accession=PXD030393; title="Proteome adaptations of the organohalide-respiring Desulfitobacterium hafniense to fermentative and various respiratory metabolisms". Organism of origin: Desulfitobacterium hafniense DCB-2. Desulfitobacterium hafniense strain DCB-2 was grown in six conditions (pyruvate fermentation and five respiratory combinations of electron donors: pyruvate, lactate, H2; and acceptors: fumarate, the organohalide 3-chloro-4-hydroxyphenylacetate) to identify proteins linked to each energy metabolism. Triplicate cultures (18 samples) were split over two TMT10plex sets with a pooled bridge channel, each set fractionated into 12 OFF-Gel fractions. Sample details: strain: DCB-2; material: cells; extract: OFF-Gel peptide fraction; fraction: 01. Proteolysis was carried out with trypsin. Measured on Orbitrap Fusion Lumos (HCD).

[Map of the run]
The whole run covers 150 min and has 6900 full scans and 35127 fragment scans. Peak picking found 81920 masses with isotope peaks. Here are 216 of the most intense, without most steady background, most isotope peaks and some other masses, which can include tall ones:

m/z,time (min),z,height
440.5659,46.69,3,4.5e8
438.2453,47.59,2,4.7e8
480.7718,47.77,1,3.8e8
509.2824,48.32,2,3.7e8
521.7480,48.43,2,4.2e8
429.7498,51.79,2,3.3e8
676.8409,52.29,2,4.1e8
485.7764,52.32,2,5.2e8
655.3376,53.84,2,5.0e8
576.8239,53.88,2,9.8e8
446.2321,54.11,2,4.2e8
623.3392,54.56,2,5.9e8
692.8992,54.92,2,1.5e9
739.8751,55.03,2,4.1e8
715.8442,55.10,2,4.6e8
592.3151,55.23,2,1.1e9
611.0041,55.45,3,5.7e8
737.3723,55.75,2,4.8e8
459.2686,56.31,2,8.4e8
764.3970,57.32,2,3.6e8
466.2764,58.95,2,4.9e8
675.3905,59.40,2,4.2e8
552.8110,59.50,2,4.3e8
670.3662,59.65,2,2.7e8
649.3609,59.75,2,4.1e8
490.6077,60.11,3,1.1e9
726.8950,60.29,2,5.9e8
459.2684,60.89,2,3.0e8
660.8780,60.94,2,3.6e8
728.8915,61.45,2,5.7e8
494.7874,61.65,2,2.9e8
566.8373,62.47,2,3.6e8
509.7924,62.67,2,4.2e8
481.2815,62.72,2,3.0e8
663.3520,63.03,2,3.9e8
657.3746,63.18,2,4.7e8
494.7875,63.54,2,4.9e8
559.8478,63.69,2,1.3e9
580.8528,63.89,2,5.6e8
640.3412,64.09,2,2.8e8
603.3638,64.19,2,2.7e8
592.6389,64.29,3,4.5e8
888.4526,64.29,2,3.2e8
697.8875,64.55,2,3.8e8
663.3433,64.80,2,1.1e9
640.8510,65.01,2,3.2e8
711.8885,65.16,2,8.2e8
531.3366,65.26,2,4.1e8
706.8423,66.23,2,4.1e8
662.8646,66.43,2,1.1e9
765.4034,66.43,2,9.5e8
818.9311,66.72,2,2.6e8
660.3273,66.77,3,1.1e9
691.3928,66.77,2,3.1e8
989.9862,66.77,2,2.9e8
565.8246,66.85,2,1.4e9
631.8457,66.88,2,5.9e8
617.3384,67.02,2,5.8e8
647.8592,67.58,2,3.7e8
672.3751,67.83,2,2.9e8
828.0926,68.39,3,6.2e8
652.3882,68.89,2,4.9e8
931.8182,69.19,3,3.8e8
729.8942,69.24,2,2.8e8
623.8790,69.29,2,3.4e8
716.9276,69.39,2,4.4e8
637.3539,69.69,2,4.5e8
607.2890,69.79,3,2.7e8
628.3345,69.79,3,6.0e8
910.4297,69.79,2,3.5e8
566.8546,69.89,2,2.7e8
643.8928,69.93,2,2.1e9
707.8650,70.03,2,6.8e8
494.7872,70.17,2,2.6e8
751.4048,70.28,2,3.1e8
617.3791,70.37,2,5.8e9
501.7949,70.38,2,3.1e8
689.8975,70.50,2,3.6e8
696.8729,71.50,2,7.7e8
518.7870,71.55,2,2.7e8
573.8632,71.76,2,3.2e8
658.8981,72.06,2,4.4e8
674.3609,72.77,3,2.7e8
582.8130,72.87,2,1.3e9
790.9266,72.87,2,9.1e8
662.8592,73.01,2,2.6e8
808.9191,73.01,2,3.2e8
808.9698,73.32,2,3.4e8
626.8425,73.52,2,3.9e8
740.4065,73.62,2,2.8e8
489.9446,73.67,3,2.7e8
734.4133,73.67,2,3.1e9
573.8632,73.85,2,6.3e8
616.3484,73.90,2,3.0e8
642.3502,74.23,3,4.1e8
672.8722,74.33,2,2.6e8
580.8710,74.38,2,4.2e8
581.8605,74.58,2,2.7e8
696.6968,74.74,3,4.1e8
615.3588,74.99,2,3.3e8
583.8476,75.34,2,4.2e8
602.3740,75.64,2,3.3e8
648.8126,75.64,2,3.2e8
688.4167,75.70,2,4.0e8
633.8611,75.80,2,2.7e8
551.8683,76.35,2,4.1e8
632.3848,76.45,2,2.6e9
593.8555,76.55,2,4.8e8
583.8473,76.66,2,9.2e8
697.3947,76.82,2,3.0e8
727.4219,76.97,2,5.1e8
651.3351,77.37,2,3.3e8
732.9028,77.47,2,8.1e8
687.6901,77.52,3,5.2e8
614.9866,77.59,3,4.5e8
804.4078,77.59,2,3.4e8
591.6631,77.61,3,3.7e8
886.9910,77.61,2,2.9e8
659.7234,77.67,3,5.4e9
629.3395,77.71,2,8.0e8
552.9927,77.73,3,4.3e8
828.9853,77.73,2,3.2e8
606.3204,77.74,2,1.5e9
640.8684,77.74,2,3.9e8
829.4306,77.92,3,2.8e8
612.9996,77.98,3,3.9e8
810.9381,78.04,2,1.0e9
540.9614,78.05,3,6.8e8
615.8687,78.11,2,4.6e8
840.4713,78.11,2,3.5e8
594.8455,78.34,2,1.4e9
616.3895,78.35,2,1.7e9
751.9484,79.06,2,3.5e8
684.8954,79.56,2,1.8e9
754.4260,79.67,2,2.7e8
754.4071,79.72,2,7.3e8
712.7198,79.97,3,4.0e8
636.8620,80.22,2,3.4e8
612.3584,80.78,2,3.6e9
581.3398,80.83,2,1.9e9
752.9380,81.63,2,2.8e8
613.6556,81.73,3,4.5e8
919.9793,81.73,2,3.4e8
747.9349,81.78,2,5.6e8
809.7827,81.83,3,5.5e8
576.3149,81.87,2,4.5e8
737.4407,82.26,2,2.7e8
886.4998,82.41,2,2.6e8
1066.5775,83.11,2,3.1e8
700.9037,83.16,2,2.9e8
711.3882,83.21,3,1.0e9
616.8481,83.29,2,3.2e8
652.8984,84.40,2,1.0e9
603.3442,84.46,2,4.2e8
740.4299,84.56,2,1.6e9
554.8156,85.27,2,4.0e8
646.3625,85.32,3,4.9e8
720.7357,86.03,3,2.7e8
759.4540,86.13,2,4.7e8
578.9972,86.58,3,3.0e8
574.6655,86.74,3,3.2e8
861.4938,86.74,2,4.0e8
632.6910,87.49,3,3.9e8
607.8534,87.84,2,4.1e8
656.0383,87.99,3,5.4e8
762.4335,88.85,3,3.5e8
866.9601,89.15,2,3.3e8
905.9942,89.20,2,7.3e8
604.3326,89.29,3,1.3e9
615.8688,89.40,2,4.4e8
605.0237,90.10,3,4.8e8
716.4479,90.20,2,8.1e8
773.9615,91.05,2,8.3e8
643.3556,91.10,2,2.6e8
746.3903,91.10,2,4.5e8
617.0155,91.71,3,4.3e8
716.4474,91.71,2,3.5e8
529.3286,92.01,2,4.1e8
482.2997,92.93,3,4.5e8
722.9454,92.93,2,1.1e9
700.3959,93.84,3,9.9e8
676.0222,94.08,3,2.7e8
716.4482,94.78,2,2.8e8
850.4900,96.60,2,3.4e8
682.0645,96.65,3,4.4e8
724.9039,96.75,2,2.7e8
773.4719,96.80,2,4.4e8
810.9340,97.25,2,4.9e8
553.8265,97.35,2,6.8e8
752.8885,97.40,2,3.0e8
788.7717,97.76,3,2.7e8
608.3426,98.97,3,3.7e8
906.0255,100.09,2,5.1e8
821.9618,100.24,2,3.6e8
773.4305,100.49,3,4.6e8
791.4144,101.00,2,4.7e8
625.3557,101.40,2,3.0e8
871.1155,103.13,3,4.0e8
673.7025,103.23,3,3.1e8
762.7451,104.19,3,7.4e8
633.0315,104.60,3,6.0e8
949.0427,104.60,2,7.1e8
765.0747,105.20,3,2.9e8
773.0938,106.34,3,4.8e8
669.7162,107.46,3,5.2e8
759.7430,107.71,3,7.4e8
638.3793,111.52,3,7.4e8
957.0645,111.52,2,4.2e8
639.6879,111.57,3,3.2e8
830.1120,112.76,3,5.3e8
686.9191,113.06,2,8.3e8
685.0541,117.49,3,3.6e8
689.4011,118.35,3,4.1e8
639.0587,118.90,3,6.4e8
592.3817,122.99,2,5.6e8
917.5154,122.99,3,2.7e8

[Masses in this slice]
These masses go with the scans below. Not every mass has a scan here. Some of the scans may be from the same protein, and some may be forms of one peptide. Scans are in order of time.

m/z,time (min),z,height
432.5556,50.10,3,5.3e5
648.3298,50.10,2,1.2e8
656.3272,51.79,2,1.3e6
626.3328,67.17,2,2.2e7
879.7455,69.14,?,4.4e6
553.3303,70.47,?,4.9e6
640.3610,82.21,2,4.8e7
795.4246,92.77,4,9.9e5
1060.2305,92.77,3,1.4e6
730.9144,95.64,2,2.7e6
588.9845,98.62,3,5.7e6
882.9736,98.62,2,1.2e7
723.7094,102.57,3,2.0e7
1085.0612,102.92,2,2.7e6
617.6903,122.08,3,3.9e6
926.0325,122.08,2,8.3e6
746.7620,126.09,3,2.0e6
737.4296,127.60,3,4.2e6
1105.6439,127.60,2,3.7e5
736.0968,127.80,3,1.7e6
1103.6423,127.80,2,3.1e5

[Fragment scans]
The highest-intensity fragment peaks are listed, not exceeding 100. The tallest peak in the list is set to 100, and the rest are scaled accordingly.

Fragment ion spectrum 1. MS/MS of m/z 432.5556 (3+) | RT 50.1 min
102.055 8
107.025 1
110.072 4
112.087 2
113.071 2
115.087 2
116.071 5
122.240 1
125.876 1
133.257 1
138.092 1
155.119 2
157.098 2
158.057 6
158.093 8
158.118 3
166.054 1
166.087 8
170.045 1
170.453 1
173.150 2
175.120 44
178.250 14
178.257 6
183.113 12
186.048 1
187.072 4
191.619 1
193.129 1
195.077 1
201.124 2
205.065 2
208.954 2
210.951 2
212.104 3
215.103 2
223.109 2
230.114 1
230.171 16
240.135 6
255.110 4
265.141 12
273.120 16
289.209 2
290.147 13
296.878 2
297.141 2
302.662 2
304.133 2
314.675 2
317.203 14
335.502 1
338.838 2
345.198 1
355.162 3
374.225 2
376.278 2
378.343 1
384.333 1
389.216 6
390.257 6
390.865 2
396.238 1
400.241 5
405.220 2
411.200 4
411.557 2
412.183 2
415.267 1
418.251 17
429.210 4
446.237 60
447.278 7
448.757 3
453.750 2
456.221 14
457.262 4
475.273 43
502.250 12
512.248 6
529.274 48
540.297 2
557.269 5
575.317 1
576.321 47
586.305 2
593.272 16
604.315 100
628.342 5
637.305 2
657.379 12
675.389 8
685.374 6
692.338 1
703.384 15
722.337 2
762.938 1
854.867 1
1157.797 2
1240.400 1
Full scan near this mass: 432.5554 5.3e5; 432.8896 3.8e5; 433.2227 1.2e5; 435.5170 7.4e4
Likeliest peptide: [+229.1629]-STGEVM[+15.9949]GVDR, probability 0.99
Matched peaks:
604.315: b4
446.237: y4
529.274: y5-CH4SO
576.321: a4
175.120: y1
475.273: b3
418.251: b2
273.120: y2-NH3
230.171: cleaved tag
593.272: y5
703.384: b5
317.203: b1
290.147: y2
265.141: y5-CH4SO++
675.389: a5
158.093: y1-NH3
102.055: imm(E)
447.278: a3
390.257: a2
389.216: y3
685.374: b5-H2O
628.342: y6-CH4SO
400.241: b2-H2O
411.200: y7++
457.262: b3-H2O
187.072: int(GE)
429.210: y4-NH3
289.209: a1
304.133: int(VM[+15.9949]G)
157.098: int(GV)
215.103: int(VD)
112.087: imm(R-NH3)
205.065: int(M[+15.9949]G)
586.305: b4-H2O
297.141: y5++
692.338: y6

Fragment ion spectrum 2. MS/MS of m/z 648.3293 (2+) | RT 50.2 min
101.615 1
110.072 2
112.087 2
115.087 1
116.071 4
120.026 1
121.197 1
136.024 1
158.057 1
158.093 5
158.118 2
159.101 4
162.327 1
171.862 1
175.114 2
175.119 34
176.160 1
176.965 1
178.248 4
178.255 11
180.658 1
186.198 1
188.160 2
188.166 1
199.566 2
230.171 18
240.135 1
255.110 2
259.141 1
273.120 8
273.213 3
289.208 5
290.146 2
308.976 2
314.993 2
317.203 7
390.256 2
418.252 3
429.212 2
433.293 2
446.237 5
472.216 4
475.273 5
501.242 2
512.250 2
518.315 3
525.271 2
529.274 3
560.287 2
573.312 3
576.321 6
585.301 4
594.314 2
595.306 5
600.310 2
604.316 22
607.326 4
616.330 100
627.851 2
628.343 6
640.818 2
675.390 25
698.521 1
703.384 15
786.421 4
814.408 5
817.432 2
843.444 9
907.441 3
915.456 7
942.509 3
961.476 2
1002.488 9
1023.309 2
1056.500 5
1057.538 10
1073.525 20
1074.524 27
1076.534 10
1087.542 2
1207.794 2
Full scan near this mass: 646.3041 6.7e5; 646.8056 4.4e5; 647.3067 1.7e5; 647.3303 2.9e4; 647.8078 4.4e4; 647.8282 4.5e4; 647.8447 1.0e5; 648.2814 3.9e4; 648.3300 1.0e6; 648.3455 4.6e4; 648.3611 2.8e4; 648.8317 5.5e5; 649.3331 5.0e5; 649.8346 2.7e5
Same neutral mass as scan 1, in a different charge state and at about the same time. Recurring here: that scan's b1, b2, b3, b4, b5, y1, y2 and y4.
Likeliest peptide: [+229.1629]-STGEVM[+15.9949]GVDR, probability 0.99
Matched peaks:
616.330: precursor-CH4SO++
175.119: y1
675.390: a5
604.316: b4
230.171: cleaved tag
703.384: b5
1057.538: b9-CH4SO
843.444: b7-CH4SO
273.120: y2-NH3
317.203: b1
915.456: y9-CH4SO
628.343: y6-CH4SO
576.321: a4
289.208: a1
446.237: y4
814.408: y8-CH4SO
158.093: y1-NH3
475.273: b3
786.421: b6-CH4SO
529.274: y5-CH4SO
907.441: b7
418.252: b2
942.509: b8-CH4SO
290.146: y2
429.212: y4-NH3
390.256: a2
112.087: imm(R-NH3)

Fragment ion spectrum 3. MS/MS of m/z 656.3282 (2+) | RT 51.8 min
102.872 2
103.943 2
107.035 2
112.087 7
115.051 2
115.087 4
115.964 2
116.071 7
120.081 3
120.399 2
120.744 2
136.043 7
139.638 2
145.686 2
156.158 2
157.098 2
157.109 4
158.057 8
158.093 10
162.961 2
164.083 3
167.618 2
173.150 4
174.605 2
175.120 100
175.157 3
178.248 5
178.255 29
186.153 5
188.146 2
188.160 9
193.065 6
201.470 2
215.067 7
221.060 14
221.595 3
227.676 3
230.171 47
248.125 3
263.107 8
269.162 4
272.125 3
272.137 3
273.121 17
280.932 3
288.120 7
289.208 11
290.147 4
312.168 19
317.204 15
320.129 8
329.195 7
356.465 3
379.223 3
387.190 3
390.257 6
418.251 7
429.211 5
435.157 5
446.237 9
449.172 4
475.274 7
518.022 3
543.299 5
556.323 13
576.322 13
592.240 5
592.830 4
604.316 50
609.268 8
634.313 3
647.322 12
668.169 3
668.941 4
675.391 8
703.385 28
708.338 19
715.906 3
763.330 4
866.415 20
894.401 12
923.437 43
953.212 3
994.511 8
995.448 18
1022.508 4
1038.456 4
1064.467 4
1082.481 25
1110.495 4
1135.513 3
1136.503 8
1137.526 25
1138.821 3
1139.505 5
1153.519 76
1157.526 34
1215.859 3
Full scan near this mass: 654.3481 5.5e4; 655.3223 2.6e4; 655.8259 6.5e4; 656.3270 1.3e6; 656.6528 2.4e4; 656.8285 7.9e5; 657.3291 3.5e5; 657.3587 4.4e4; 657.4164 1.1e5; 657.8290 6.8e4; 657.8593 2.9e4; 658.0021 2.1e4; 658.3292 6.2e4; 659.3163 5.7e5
Compared with scan 1, this peptide measures about 16.00 Da heavier. Shared peaks include scan 1's b1, b2, b3, b4, b5, y1, y2 and y4. Moved by the same mass: scan 1's y5 to 609.268, y6 to 708.338.
Likeliest peptide: [+229.1629]-STGEVM[+31.9898]GVDR, probability 0.90
Matched peaks:
175.120: y1
604.316: b4
230.171: cleaved tag
923.437: b7
703.385: b5
1137.526: b9
866.415: b6
708.338: y6
995.448: y9
273.121: y2-NH3
317.204: b1
221.060: int(M[+31.9898]G)
576.322: a4
647.322: precursor-H2O++
894.401: y8
289.208: a1
158.093: y1-NH3
446.237: y4
609.268: y5
675.391: a5
320.129: int(VM[+31.9898]G)
994.511: a8
263.107: int(VM[+31.9898])
475.274: b3
112.087: imm(R-NH3)
288.120: int(TGE)
418.251: b2
193.065: int(M[+31.9898]G-CO)
390.257: a2
429.211: y4-NH3
435.157: int(M[+31.9898]GVD)
592.240: y5-NH3
1022.508: b8
449.172: int(GEVM[+31.9898])
157.109: y1-H2O
290.147: y2
272.125: int(GVD)
387.190: int(TGEV)
272.137: y2-H2O
157.098: int(GV)

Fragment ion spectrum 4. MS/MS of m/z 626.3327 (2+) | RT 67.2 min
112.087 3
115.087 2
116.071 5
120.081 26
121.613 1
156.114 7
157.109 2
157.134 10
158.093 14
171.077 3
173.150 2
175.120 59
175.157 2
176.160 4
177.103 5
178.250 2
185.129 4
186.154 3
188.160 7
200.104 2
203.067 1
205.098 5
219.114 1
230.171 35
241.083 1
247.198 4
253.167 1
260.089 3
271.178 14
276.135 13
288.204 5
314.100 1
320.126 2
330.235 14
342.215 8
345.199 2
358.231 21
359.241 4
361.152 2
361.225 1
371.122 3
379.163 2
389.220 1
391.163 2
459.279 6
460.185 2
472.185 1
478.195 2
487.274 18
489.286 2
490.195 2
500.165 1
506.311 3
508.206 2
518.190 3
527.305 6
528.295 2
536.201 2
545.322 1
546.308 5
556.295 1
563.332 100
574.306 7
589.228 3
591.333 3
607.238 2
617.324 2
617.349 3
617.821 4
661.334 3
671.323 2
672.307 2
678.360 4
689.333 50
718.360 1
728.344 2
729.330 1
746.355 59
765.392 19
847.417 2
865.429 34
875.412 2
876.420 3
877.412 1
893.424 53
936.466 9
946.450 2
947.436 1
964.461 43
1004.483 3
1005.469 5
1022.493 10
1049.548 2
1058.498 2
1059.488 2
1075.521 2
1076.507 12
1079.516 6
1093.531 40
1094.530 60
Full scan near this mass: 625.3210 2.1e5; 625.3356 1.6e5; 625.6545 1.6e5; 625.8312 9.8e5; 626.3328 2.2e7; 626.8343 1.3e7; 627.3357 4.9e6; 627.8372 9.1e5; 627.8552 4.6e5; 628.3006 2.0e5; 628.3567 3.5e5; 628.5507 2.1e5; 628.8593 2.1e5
Likeliest peptide: [+229.1629]-QESDGFAIR, probability 0.99
Matched peaks:
563.332: y5
175.120: y1
746.355: b5
893.424: b6
689.333: b4
964.461: b7
230.171: cleaved tag
865.429: a6
120.081: imm(F)
358.231: b1
765.392: y7
487.274: b2
271.178: y2-NH3
330.235: a1
158.093: y1-NH3
276.135: int(GFA)
157.134: int(AI-CO)
936.466: a7
342.215: y3-NH3
574.306: b3
459.279: a2
288.204: y2
177.103: int(GF-CO)
205.098: int(GF)
546.308: a3
359.241: y3
617.821: precursor-NH3++
678.360: y6
185.129: int(AI)
260.089: int(SDG)
661.334: y6-NH3
506.311: y4
876.420: y8-H2O
112.087: imm(R-NH3)
320.126: int(DGF)
617.324: precursor-H2O++
671.323: b4-H2O
391.163: int(DGFA)
875.412: b6-H2O
157.109: y1-H2O
672.307: b4-NH3
489.286: y4-NH3
946.450: b7-H2O
728.344: b5-H2O
718.360: a5
219.114: int(FA)
947.436: b7-NH3
556.295: b3-H2O
389.220: int(GFAI)
203.067: int(SD)
877.412: y8-NH3
729.330: b5-NH3

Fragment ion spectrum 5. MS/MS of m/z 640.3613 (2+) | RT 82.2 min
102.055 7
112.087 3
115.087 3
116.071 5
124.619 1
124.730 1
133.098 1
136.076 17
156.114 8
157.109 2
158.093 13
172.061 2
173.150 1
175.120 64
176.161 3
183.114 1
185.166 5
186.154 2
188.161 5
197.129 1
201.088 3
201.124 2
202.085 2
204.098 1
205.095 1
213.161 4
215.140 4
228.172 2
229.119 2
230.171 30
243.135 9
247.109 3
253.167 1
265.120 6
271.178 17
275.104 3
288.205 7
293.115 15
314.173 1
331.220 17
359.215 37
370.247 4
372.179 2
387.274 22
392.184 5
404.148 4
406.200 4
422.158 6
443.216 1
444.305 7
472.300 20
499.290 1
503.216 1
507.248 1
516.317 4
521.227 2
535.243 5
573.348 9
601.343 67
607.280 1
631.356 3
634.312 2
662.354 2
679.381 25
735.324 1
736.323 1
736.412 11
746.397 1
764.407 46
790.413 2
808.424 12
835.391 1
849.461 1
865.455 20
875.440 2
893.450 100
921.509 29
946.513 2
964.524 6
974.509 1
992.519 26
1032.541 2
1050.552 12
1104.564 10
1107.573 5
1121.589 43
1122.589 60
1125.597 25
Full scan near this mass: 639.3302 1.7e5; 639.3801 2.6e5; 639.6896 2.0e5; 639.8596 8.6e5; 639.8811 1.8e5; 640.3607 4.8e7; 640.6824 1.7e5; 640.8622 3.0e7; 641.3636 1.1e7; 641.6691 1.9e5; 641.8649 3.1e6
Likeliest peptide: [+229.1629]-EIEYEVLR, probability 0.99
Matched peaks:
893.450: b5
601.343: b3
175.120: y1
764.407: b4
359.215: b1
230.171: cleaved tag
921.509: y7
992.519: b6
679.381: y5
387.274: y3
865.455: a5
472.300: b2
331.220: a1
136.076: imm(Y)
271.178: y2-NH3
293.115: int(EY)
158.093: y1-NH3
808.424: y6
736.412: a4
573.348: a3
243.135: int(IE)
444.305: a2
288.205: y2
102.055: imm(E)
422.158: int(EYE)
964.524: a6
265.120: int(EY-CO)
185.166: int(VL-CO)
535.243: int(IEYE)
392.184: int(YEV)
370.247: y3-NH3
404.148: int(EYE-H2O)
516.317: y4
406.200: int(IEY)
213.161: int(VL)
215.140: int(IE-CO)
275.104: int(EY-H2O)
112.087: imm(R-NH3)
631.356: precursor-H2O++
229.119: int(EV)
521.227: int(EYEV)
875.440: b5-H2O
790.413: y6-H2O
662.354: y5-NH3
157.109: y1-H2O
201.124: int(EV-CO)
974.509: b6-H2O
746.397: b4-H2O
499.290: y4-NH3

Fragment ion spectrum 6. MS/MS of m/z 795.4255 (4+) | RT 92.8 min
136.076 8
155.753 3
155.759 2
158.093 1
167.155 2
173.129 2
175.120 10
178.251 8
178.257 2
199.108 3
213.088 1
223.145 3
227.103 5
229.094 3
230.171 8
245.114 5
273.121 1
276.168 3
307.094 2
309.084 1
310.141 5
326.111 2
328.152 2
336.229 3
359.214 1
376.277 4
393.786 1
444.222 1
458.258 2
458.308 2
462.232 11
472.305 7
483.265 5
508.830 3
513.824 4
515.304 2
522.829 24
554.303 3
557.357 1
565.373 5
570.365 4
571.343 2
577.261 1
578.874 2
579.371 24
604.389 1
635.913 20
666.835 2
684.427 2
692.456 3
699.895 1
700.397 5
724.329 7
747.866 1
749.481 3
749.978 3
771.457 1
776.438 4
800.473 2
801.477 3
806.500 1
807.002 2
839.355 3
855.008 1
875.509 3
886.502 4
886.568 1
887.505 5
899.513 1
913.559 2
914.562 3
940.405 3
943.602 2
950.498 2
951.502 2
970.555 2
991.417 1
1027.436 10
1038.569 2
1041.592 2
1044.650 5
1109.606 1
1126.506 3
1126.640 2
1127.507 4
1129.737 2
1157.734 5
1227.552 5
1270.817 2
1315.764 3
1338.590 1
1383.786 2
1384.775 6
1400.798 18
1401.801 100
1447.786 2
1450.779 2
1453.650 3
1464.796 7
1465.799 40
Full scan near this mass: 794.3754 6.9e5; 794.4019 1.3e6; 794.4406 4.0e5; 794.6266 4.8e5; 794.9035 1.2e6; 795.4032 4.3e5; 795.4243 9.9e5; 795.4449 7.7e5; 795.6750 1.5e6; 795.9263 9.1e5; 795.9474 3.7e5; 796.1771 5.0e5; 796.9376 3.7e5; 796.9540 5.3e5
Likeliest peptide: [+229.1629]-K[+229.1629]AGVETIIINNNPETVSTDFDTADR, probability 0.99
Matched peaks:
579.371: b7++
522.829: b6++
635.913: b8++
462.232: y4
175.120: y1
1027.436: y9
230.171: cleaved tag
724.329: y6
472.305: b5++
310.141: int(PET-H2O)
1044.650: b6
1227.552: y11
1157.734: b7
570.365: b7-H2O++
513.824: b6-H2O++
1127.507: y10 13C
749.978: b10++ 13C
940.405: y8
749.481: b10++
692.456: b9++
1453.650: y13
1126.506: y10
839.355: y7
1270.817: b8
807.002: b11++ 13C
943.602: b5
1129.737: a7
328.152: int(PET)
855.008: b12-NH3++
444.222: y4-H2O
158.093: y1-NH3
577.261: y5
806.500: b11++
273.121: y2-NH3
1338.590: y12-H2O

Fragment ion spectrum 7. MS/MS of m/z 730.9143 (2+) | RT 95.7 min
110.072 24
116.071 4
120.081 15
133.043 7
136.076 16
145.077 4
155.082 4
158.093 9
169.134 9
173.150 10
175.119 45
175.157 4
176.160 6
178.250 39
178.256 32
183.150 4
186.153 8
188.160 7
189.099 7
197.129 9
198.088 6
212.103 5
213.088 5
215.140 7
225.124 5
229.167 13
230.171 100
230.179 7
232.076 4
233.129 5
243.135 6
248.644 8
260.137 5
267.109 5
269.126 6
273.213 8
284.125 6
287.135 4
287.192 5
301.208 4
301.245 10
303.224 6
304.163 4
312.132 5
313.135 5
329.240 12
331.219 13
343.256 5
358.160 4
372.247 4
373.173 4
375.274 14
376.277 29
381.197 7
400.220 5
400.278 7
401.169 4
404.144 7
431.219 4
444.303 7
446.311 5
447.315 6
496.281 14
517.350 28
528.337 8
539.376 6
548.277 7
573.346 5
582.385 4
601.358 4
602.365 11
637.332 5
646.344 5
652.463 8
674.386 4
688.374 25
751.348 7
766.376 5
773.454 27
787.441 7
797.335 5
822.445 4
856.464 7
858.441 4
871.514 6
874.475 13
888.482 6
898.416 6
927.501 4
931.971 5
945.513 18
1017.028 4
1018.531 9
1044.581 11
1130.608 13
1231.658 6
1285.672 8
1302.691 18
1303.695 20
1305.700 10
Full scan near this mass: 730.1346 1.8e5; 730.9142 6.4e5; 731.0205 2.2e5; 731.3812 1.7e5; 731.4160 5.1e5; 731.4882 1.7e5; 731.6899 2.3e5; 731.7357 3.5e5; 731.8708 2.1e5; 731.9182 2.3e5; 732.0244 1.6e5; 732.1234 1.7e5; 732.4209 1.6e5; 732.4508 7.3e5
Likeliest peptide: [+229.1629]-TLEDVSAVLER, probability 0.99
Matched peaks:
230.171: cleaved tag
175.119: y1
773.454: y7
688.374: b4
945.513: b7
331.219: b1
1130.608: y10
874.475: b6
1044.581: b8
158.093: y1-NH3
856.464: b6-H2O
787.441: b5
444.303: b2
303.224: a1
888.482: y8
573.346: b3
400.220: y3-NH3
927.501: b7-H2O
373.173: int(DVSA)
674.386: y6
304.163: y2
287.135: y2-NH3
358.160: int(LED)

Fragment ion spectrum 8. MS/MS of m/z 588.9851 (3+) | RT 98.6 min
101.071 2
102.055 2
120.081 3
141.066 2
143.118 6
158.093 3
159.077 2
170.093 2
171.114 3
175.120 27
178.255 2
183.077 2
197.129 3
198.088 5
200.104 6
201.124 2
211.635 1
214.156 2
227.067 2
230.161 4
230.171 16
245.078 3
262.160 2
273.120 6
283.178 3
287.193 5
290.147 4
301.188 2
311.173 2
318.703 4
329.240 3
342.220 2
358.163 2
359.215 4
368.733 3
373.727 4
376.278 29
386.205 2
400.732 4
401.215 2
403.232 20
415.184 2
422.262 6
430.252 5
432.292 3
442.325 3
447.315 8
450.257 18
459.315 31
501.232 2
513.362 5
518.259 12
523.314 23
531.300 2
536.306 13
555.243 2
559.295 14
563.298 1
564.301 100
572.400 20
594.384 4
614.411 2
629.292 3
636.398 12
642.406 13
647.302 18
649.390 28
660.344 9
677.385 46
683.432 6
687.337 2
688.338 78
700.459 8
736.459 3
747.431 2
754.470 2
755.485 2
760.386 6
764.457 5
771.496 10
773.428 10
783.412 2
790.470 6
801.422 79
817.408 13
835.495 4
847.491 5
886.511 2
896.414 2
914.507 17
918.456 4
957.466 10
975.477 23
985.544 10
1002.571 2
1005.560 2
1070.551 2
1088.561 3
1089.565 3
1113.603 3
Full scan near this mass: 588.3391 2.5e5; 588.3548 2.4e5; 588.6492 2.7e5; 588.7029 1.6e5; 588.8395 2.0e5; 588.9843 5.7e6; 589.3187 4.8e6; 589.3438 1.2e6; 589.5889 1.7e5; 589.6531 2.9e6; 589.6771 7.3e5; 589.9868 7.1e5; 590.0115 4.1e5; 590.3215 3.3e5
Likeliest peptide: [+229.1629]-GYNILGTGIEDIDR, probability 0.99
Matched peaks:
564.301: b3
677.385: b4
649.390: a4
175.120: y1
975.477: y9
403.232: y3
647.302: y5
450.257: b2
230.171: cleaved tag
817.408: y7
536.306: a3
518.259: y4
957.466: y9-H2O
790.470: b5
422.262: a2
143.118: int(LG-CO)
760.386: y6
273.120: y2-NH3
287.193: b1
847.491: b6
918.456: y8
290.147: y2
1089.565: y10 13C
1088.561: y10
158.093: y1-NH3
629.292: y5-H2O
245.078: int(ED)
171.114: int(LG)
1070.551: y10-H2O
141.066: int(GT-H2O)
1005.560: b8
159.077: int(GT)
102.055: imm(E)
501.232: y4-NH3
386.205: y3-NH3
358.163: int(IED)
227.067: int(ED-H2O)
415.184: int(GIED)

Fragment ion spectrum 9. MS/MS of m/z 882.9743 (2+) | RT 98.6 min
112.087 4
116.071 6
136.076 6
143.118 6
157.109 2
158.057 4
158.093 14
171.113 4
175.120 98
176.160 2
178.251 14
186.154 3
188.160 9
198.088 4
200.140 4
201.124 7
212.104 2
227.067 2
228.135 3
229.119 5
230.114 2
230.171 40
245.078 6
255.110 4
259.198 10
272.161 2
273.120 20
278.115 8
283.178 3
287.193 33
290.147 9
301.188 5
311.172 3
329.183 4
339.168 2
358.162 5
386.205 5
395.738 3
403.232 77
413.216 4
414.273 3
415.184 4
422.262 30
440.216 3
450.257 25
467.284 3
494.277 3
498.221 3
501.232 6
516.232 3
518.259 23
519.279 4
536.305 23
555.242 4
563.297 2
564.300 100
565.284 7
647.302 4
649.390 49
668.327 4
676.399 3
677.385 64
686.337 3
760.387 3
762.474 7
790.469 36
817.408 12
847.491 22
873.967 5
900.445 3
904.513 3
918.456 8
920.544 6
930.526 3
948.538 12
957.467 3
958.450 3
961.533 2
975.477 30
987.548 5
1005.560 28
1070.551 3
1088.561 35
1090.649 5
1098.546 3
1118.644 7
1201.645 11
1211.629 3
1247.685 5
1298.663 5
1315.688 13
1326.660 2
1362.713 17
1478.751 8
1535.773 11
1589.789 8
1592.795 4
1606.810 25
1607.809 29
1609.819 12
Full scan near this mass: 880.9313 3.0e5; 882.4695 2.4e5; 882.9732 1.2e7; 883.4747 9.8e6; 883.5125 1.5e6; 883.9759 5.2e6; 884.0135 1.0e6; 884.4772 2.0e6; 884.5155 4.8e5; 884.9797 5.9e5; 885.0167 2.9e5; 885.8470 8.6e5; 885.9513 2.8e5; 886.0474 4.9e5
The same neutral mass as scan 8, in a different charge state and at about the same time. Shared peaks include scan 8's y3, y4, y5, y6, y7, y8, y9 and y10.
Likeliest peptide: [+229.1629]-GYNILGTGIEDIDR, probability 0.99
Matched peaks:
564.300: b3
175.120: y1
403.232: y3
677.385: b4
649.390: a4
230.171: cleaved tag
790.469: b5
1088.561: y10
287.193: b1
975.477: y9
422.262: a2
1005.560: b8
450.257: b2
536.305: a3
518.259: y4
847.491: b6
273.120: y2-NH3
1362.713: b11
158.093: y1-NH3
1315.688: y12
817.408: y7
948.538: b7
1201.645: y11
259.198: a1
290.147: y2
278.115: int(YN)
918.456: y8
1478.751: y13
762.474: a5
1118.644: b9
201.124: int(DI-CO)
920.544: a7
136.076: imm(Y)
245.078: int(ED)
501.232: y4-NH3
143.118: int(LG-CO)
229.119: int(DI)
1298.663: y12-NH3
386.205: y3-NH3
1247.685: b10
1090.649: a9
873.967: precursor-H2O++
358.162: int(IED)
987.548: b8-H2O
415.184: int(GIED)
112.087: imm(R-NH3)
329.183: int(LGTG)
647.302: y5
171.113: int(LG)
200.140: int(NI-CO)
760.387: y6
957.467: y9-H2O
958.450: y9-NH3
900.445: y8-H2O
228.135: int(NI)
930.526: b7-H2O
1070.551: y10-H2O
227.067: int(ED-H2O)
272.161: int(LGT)
157.109: y1-H2O

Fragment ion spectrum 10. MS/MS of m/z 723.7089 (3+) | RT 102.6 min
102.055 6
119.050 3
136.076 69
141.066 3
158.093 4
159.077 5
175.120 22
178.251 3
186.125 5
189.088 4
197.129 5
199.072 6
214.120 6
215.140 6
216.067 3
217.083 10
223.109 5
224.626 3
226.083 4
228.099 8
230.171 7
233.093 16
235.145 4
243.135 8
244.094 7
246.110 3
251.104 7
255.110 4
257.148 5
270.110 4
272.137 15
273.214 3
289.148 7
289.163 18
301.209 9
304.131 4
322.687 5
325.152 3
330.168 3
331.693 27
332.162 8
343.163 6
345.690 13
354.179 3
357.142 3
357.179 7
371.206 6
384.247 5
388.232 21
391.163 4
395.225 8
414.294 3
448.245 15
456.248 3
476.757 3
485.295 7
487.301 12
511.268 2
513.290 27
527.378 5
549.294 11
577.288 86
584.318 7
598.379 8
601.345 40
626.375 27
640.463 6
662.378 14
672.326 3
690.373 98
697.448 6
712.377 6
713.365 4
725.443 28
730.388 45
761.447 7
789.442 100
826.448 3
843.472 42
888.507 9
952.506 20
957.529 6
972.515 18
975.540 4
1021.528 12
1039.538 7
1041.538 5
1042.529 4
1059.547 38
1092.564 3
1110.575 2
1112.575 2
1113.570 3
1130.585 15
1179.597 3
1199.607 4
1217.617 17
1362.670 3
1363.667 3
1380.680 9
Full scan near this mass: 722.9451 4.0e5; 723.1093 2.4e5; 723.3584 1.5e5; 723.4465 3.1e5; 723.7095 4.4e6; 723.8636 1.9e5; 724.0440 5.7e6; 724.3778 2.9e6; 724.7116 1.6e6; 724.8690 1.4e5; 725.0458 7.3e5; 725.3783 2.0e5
Likeliest peptide: [+229.1629]-AM[+15.9949]EIVYSASELENVVNR, probability 0.99
Matched peaks:
789.442: b5
690.373: b4
577.288: b3
136.076: imm(Y)
730.388: y6
843.472: y7
601.345: y5
1059.547: y9
725.443: b5-CH4SO
513.290: b3-CH4SO
626.375: b4-CH4SO
175.120: y1
388.232: y3
952.506: b6
289.163: y2
972.515: y8
1217.617: y11
233.093: int(YS-H2O)
272.137: y2-NH3
448.245: b2
1130.585: y10
662.378: a4
1021.528: b7-H2O
487.301: y4
549.294: a3
217.083: int(SE)
301.209: b1
888.507: b6-CH4SO
1380.680: y12
228.099: int(SAS-H2O)
243.135: int(EI)
244.094: int(EN)
230.171: cleaved tag
761.447: a5
1039.538: b7
357.179: int(LEN)
251.104: int(YS)
584.318: y5-NH3
215.140: int(EI-CO)
214.120: int(NV)
199.072: int(SE-H2O)
371.206: y3-NH3
343.163: int(ENV)
102.055: imm(E)
712.377: y6-H2O
223.109: int(YS-CO)
384.247: b2-CH4SO
186.125: int(NV-CO)
1041.538: y9-H2O
159.077: int(SA)
1042.529: y9-NH3
975.540: b7-CH4SO
1199.607: y11-H2O
189.088: int(SE-CO)
713.365: y6-NH3
226.083: int(EN-H2O)
158.093: y1-NH3
1179.597: b9-H2O
826.448: y7-NH3
330.168: int(SEL)
141.066: int(SA-H2O)
1092.564: b8-H2O
456.248: int(LENV)
246.110: int(SAS)
1113.570: y10-H2O 13C
325.152: int(ENV-H2O)
1363.667: y12-NH3
1362.670: y12-H2O
273.214: a1
1110.575: b8
1112.575: y10-H2O

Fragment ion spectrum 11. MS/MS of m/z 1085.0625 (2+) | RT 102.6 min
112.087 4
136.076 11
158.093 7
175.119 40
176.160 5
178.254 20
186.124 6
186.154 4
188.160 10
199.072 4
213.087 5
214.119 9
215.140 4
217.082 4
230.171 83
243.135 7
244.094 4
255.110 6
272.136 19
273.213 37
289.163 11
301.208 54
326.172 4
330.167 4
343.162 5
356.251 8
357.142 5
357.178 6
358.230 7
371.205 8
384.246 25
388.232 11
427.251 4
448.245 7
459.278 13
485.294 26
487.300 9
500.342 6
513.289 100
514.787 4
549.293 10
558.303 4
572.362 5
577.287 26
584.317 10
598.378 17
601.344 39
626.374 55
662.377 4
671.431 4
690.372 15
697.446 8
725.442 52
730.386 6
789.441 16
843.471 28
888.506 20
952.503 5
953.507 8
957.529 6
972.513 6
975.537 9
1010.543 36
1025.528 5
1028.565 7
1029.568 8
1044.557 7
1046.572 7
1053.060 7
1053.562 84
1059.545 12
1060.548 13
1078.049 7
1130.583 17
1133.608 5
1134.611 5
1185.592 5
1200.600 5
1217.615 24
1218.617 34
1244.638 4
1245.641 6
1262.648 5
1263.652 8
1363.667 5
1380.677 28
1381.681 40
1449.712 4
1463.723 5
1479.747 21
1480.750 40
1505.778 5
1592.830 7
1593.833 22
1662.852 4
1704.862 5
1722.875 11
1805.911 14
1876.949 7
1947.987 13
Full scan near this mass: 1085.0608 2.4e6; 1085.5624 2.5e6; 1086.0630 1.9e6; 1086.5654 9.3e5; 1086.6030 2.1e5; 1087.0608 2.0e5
The same neutral mass as scan 10, at another charge and at about the same time. Recurring here: that scan's y5, y6, y7, y8, y9, y10, y11 and y12.
Likeliest peptide: [+229.1629]-AM[+15.9949]EIVYSASELENVVNR, probability 0.99
Matched peaks:
513.289: b3-CH4SO
230.171: cleaved tag
626.374: b4-CH4SO
301.208: b1
725.442: b5-CH4SO
175.119: y1
1381.681: y12 13C
601.344: y5
273.213: a1
1218.617: y11 13C
1380.677: y12
843.471: y7
577.287: b3
384.246: b2-CH4SO
1217.615: y11
1479.747: y13
888.506: b6-CH4SO
272.136: y2-NH3
1130.583: y10
789.441: b5
690.372: b4
1060.548: y9 13C
1059.545: y9
136.076: imm(Y)
388.232: y3
289.163: y2
584.317: y5-NH3
549.293: a3
975.537: b7-CH4SO
487.300: y4
371.205: y3-NH3
448.245: b2
1592.830: y14
1053.060: precursor-CH4SO++
1046.572: b8-CH4SO
158.093: y1-NH3
730.386: y6
972.513: y8
357.178: int(LEN)
952.503: b6
1134.611: b9-CH4SO 13C
1704.862: y15-NH3
1262.648: b10-CH4SO
1133.608: b9-CH4SO
1200.600: y11-NH3
343.162: int(ENV)
662.377: a4
112.087: imm(R-NH3)
330.167: int(SEL)

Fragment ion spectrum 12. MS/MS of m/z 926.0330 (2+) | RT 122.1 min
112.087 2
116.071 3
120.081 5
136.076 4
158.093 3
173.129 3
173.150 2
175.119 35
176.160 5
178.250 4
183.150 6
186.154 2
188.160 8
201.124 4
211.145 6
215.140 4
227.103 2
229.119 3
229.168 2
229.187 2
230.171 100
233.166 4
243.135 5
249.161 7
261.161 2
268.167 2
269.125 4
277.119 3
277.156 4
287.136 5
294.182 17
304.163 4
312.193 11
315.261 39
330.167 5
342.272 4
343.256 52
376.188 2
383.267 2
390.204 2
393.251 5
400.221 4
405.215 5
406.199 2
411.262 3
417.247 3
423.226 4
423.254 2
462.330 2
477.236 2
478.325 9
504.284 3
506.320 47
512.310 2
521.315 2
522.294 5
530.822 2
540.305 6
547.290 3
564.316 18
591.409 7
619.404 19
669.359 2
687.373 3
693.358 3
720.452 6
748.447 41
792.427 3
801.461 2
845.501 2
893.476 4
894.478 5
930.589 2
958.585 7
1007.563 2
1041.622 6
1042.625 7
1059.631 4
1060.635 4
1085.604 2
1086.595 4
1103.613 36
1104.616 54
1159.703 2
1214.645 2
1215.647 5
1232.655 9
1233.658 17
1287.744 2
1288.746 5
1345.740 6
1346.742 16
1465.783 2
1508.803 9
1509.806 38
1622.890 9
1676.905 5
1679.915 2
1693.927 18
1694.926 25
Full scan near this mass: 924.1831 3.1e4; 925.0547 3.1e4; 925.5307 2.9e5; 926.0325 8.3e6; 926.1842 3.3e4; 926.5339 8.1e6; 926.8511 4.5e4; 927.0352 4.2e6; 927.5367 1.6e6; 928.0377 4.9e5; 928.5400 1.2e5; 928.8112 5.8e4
Likeliest peptide: [+229.1629]-IYIEPLTVEFLER, probability 0.99
Matched peaks:
230.171: cleaved tag
343.256: b1
506.320: b2
748.447: b4
315.261: a1
1103.613: y9
175.119: y1
619.404: b3
564.316: y4
294.182: int(PLT-H2O)
312.193: int(PLT)
478.325: a2
1508.803: y12
1232.655: y10
958.585: b6
249.161: int(YI-CO)
591.409: a3
540.305: int(PLTVE)
211.145: int(PL)
1345.740: y11
720.452: a4
183.150: int(PL-CO)
1041.622: b7-H2O
287.136: y2-NH3
120.081: imm(F)
243.135: int(IE)
330.167: int(TVE)
136.076: imm(Y)
201.124: int(TV)
277.156: int(YI)
893.476: y7
400.221: y3-NH3
215.140: int(LT)
1060.635: b7 13C
1086.595: y9-NH3
1059.631: b7
233.166: int(FL-CO)
304.163: y2
158.093: y1-NH3
687.373: int(PLTVEF)
417.247: y3
792.427: y6
173.129: int(TV-CO)
411.262: int(PLTV)
229.119: int(VE)
547.290: y4-NH3
277.119: int(EF)
693.358: y5
845.501: b5
477.236: int(TVEF)
1214.645: y10-H2O
376.188: int(VEF)
261.161: int(FL)
112.087: imm(R-NH3)
390.204: int(EFL)
1287.744: b9
1085.604: y9-H2O
930.589: a6
227.103: int(EP)
406.199: int(YIE)

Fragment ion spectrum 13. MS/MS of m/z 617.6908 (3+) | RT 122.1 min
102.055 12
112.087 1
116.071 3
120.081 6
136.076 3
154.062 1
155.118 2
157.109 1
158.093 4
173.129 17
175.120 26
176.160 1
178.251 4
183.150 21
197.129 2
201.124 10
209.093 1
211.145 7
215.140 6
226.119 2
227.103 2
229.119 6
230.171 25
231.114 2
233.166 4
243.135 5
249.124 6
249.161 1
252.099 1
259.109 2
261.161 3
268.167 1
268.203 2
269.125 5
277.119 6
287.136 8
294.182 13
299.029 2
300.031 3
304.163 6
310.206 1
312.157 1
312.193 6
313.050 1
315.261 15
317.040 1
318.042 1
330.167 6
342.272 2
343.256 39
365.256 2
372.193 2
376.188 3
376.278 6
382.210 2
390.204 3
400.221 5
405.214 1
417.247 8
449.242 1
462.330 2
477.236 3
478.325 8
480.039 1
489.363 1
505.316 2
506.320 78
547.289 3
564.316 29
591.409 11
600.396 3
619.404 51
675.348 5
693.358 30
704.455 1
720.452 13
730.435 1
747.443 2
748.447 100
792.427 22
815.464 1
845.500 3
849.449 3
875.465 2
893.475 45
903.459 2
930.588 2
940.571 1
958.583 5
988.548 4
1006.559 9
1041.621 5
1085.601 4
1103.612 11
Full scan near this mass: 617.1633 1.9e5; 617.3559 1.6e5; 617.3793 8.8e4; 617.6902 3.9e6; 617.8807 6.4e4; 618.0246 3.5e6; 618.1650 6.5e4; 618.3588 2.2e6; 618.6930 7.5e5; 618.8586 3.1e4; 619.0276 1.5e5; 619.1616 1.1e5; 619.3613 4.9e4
Same neutral mass as scan 12, at another charge and at about the same time. The peaks in common include scan 12's y1, y2, y3, y4, y5, y6, y7 and y9.
Likeliest peptide: [+229.1629]-IYIEPLTVEFLER, probability 0.99
Matched peaks:
748.447: b4
506.320: b2
619.404: b3
893.475: y7
343.256: b1
693.358: y5
564.316: y4
175.120: y1
230.171: cleaved tag
792.427: y6
183.150: int(PL-CO)
173.129: int(TV-CO)
315.261: a1
720.452: a4
294.182: int(PLT-H2O)
102.055: imm(E)
591.409: a3
1103.612: y9
201.124: int(TV)
1006.559: y8
478.325: a2
287.136: y2-NH3
417.247: y3
211.145: int(PL)
312.193: int(PLT)
304.163: y2
120.081: imm(F)
277.119: int(EF)
229.119: int(VE)
330.167: int(TVE)
249.124: int(EF-CO)
215.140: int(LT)
1041.621: b7-H2O
400.221: y3-NH3
243.135: int(IE)
675.348: y5-H2O
958.583: b6
233.166: int(FL-CO)
158.093: y1-NH3
1085.601: y9-H2O
988.548: y8-H2O
136.076: imm(Y)
376.188: int(VEF)
845.500: b5
547.289: y4-NH3
477.236: int(TVEF)
390.204: int(EFL)
261.161: int(FL)
930.588: a6
227.103: int(EP)
875.465: y7-H2O
372.193: int(EFL-H2O)
197.129: int(LT-H2O)
259.109: int(EF-H2O)
730.435: b4-H2O
209.093: int(EP-H2O)
112.087: imm(R-NH3)
312.157: int(TVE-H2O)
940.571: b6-H2O
157.109: y1-H2O

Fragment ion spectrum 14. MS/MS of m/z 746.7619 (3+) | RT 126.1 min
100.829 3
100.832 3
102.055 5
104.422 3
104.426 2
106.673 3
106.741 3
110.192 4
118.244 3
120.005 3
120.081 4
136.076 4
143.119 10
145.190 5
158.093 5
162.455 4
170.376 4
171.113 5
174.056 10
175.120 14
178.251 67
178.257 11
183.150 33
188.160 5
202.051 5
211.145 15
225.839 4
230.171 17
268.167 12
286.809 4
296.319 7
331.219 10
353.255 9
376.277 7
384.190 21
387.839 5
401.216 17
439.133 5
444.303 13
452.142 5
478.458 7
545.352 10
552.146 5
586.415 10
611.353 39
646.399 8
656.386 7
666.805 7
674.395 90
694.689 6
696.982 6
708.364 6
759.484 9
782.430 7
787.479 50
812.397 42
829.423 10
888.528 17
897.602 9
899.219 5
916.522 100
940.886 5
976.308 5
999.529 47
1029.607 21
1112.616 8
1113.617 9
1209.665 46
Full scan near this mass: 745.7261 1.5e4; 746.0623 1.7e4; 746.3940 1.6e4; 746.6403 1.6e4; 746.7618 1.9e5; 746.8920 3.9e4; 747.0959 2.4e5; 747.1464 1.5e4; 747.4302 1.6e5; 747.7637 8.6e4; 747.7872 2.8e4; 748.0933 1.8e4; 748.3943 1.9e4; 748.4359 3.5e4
Likeliest peptide: [+229.1629]-TLTELELPLGLW[+31.9898]PLPER, probability 0.90
Matched peaks:
916.522: b6
674.395: b4
787.479: b5
999.529: y8
1209.665: y10
812.397: y6-NH3
611.353: y5
183.150: int(LP-CO)
384.190: y3-NH3
1029.607: b7
401.216: y3
230.171: cleaved tag
888.528: a6
211.145: int(LP)
175.120: y1
444.303: b2
268.167: int(PLG)
829.423: y6
143.119: int(LG-CO)
331.219: b1
545.352: b3
1113.617: y9 13C
759.484: a5
646.399: a4
1112.616: y9
656.386: b4-H2O
158.093: y1-NH3
102.055: imm(E)
171.113: int(LG)

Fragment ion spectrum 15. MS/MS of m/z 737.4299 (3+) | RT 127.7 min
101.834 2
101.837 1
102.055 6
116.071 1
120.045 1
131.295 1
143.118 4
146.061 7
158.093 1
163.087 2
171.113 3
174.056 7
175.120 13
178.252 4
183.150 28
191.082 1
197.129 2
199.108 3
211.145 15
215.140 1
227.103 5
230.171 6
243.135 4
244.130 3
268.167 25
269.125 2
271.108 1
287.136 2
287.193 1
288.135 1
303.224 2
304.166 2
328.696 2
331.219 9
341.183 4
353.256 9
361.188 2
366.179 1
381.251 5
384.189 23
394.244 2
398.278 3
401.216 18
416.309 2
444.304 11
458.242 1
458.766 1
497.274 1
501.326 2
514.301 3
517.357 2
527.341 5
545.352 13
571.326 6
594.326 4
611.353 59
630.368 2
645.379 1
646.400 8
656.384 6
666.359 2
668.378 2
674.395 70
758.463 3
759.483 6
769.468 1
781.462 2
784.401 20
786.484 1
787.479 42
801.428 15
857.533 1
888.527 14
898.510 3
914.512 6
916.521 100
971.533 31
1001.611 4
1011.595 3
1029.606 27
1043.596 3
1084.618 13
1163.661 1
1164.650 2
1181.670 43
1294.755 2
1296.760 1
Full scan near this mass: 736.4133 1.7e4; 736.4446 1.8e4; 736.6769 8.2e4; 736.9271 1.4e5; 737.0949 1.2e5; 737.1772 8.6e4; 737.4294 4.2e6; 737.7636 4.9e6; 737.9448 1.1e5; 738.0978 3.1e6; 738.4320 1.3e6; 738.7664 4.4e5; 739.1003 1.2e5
Against scan 14, the neutral mass is about 28.00 Da lighter. Recurring here: that scan's b3, b4, b5, b6, b7, y1, y3 and y5. Shifted by that mass: that scan's y6 to 801.428, y8 to 971.533, y9 to 1084.618, y10 to 1181.670.
Likeliest peptide: [+229.1629]-TLTELELPLGLW[+3.9949]PLPER, probability 0.90
Matched peaks:
916.521: b6
674.395: b4
611.353: y5
1181.670: y10
787.479: b5
971.533: y8
183.150: int(LP-CO)
1029.606: b7
268.167: int(PLG)
384.189: y3-NH3
784.401: y6-NH3
401.216: y3
801.428: y6
211.145: int(LP)
888.527: a6
545.352: b3
175.120: y1
1084.618: y9
444.304: b2
331.219: b1
646.400: a4
914.512: y7
571.326: int(PLGLW[+3.9949])
759.483: a5
656.384: b4-H2O
102.055: imm(E)
230.171: cleaved tag
227.103: int(PE)
381.251: int(LPLG)
527.341: b3-H2O
594.326: y5-NH3
143.118: int(LG-CO)
243.135: int(EL)
1001.611: a7
898.510: b6-H2O
171.113: int(LG)
514.301: y4
1011.595: b7-H2O
199.108: int(PE-CO)
416.309: a2
1294.755: y11
303.224: a1
1164.650: y10-NH3
287.136: y2-NH3
304.166: y2
361.188: int(GLW[+3.9949])
517.357: a3
668.378: int(PLGLW[+3.9949]P)
197.129: int(LT-H2O)
215.140: int(LT)
1296.760: b10
497.274: y4-NH3
769.468: b5-H2O
458.242: int(GLW[+3.9949]P)
288.135: int(W[+3.9949]P)
158.093: y1-NH3
1163.661: y10-H2O

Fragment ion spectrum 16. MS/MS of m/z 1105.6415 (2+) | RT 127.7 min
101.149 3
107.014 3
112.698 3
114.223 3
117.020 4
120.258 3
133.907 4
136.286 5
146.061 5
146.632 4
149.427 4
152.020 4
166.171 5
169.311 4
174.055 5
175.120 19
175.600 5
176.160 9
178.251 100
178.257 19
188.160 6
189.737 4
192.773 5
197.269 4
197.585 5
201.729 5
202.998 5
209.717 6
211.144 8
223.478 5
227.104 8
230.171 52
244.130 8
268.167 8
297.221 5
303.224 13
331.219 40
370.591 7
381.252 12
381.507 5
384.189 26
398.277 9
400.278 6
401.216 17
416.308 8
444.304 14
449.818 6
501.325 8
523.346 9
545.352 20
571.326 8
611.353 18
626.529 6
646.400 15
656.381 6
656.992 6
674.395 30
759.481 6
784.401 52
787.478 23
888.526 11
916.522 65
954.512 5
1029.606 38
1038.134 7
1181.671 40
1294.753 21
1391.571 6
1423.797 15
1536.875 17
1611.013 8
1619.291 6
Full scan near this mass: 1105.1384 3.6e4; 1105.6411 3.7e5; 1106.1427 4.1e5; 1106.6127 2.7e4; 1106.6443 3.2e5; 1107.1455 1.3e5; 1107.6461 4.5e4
The same neutral mass as scan 15, in a different charge state and at about the same time. Recurring here: scan 15's b5, b6, b7, y1, y3, y5, y10 and y11.
Likeliest peptide: [+229.1629]-TLTELELPLGLW[+3.9949]PLPER, probability 0.90
Matched peaks:
916.522: b6
230.171: cleaved tag
784.401: y6-NH3
331.219: b1
1181.671: y10
1029.606: b7
674.395: b4
384.189: y3-NH3
787.478: b5
1294.753: y11
545.352: b3
175.120: y1
611.353: y5
1536.875: y13
401.216: y3
1423.797: y12
646.400: a4
444.304: b2
303.224: a1
381.252: int(LPLG)
888.526: a6
416.308: a2
571.326: int(PLGLW[+3.9949])
211.144: int(LP)
268.167: int(PLG)
227.104: int(PE)
759.481: a5
656.381: b4-H2O
954.512: y8-NH3

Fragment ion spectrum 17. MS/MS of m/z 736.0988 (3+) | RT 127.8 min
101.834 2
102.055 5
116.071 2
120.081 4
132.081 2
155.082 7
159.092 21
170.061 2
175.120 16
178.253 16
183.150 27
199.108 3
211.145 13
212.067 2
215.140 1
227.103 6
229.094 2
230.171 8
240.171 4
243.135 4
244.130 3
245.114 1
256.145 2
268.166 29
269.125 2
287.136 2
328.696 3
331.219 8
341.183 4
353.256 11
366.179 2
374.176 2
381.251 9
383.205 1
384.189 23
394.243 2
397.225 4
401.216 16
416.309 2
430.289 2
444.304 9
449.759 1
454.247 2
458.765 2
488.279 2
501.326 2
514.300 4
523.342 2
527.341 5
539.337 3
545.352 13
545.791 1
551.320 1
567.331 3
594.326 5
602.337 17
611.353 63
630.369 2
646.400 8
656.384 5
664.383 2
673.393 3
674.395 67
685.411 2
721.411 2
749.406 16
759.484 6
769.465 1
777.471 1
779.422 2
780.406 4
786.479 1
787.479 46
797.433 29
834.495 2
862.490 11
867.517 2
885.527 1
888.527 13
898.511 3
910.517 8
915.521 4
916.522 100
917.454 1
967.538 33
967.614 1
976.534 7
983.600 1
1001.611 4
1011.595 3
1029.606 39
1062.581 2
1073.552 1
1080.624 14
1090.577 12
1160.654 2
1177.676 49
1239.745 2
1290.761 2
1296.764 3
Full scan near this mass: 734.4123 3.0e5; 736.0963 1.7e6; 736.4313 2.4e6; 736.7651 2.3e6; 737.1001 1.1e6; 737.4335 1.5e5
Compared with scan 15, this peptide measures about 3.99 Da lighter. Recurring here: that scan's b5, b6, b7, b10, y1, y3, y4 and y5. Shifted by that mass: that scan's y6 to 797.433, y7 to 910.517, y8 to 967.538, y9 to 1080.624, y10 to 1177.676.
Likeliest peptide: [+229.1629]-TLTELELPLGLWPLPER, probability 0.99
Matched peaks:
916.522: b6
674.395: b4
611.353: y5
1177.676: y10
787.479: b5
1029.606: b7
967.538: y8
268.166: int(PLG)
797.433: y6
183.150: int(LP-CO)
384.189: y3-NH3
159.092: imm(W)
175.120: y1
401.216: y3
1080.624: y9
545.352: b3
888.527: a6
211.145: int(LP)
444.304: b2
381.251: int(LPLG)
910.517: y7
230.171: cleaved tag
646.400: a4
331.219: b1
227.103: int(PE)
759.484: a5
594.326: y5-NH3
656.384: b4-H2O
527.341: b3-H2O
102.055: imm(E)
1001.611: a7
243.135: int(EL)
514.300: y4
397.225: int(LWP)
780.406: y6-NH3
898.511: b6-H2O
1296.764: b10
567.331: int(PLGLW)
199.108: int(PE-CO)
1011.595: b7-H2O
454.247: int(GLWP)
1239.745: b9
287.136: y2-NH3
416.309: a2
779.422: y6-H2O
1160.654: y10-NH3
1290.761: y11
664.383: int(PLGLWP)
383.205: y3-H2O
769.465: b5-H2O
215.140: int(LT)

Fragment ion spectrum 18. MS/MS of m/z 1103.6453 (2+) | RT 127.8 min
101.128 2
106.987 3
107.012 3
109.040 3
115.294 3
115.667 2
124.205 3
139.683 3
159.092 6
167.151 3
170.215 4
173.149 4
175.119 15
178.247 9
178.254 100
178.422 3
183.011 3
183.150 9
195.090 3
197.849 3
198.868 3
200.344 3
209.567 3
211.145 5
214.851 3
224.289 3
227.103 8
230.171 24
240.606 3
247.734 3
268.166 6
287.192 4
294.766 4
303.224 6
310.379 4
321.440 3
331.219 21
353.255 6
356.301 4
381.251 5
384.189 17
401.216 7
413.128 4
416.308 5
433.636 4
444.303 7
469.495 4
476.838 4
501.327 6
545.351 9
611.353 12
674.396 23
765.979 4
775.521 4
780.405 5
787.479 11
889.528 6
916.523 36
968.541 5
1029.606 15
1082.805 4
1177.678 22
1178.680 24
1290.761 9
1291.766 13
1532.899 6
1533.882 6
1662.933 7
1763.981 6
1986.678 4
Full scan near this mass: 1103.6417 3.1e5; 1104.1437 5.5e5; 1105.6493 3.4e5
The same neutral mass as scan 17, in a different charge state and at about the same time. The peaks in common include that scan's b5, b6, b7, y1, y3, y5, y10 and y11.
Likeliest peptide: [+229.1629]-TLTELELPLGLWPLPER, probability 0.99
Matched peaks:
916.523: b6
1178.680: y10 13C
230.171: cleaved tag
674.396: b4
1177.678: y10
331.219: b1
384.189: y3-NH3
175.119: y1
1029.606: b7
1291.766: y11 13C
611.353: y5
787.479: b5
545.351: b3
1290.761: y11
401.216: y3
444.303: b2
159.092: imm(W)
303.224: a1
268.166: int(PLG)
1532.899: y13
416.308: a2
381.251: int(LPLG)
780.405: y6-NH3

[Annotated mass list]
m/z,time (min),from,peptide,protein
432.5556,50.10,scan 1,[+229.1629]-STGEVM[+15.9949]GVDR,carB
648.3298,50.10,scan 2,[+229.1629]-STGEVM[+15.9949]GVDR,carB
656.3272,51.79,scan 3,[+229.1629]-STGEVM[+31.9898]GVDR,carB
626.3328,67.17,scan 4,[+229.1629]-QESDGFAIR,carB
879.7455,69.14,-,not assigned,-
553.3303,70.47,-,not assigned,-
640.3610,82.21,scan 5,[+229.1629]-EIEYEVLR,carB
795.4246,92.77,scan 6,[+229.1629]-K[+229.1629]AGVETIIINNNPETVSTDFDTADR,carB
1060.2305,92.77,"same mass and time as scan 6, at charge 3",[+229.1629]-K[+229.1629]AGVETIIINNNPETVSTDFDTADR,carB
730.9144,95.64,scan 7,[+229.1629]-TLEDVSAVLER,carB
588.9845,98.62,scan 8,[+229.1629]-GYNILGTGIEDIDR,carB
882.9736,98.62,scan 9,[+229.1629]-GYNILGTGIEDIDR,carB
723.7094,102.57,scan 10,[+229.1629]-AM[+15.9949]EIVYSASELENVVNR,carB
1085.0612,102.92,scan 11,[+229.1629]-AM[+15.9949]EIVYSASELENVVNR,carB
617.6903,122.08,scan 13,[+229.1629]-IYIEPLTVEFLER,carB
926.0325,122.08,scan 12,[+229.1629]-IYIEPLTVEFLER,carB
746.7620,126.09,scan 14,[+229.1629]-TLTELELPLGLW[+31.9898]PLPER,carB
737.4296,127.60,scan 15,[+229.1629]-TLTELELPLGLW[+3.9949]PLPER,carB
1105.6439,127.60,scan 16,[+229.1629]-TLTELELPLGLW[+3.9949]PLPER,carB
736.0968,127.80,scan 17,[+229.1629]-TLTELELPLGLWPLPER,carB
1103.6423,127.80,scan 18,[+229.1629]-TLTELELPLGLWPLPER,carB

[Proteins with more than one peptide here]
- Scans 1, 2, 3, 4, 5, 6, 7, 8, 9, 10, 11, 12, 13, 14, 15, 16, 17 and 18: 9 peptides of Carbamoyl phosphate synthase large chain (carB, B8FT10). These scans cover residues 70-82, 221-228, 589-613, 620-630, 656-669, 722-738, 870-886, 912-921 and 1022-1030 of its 1065 residues.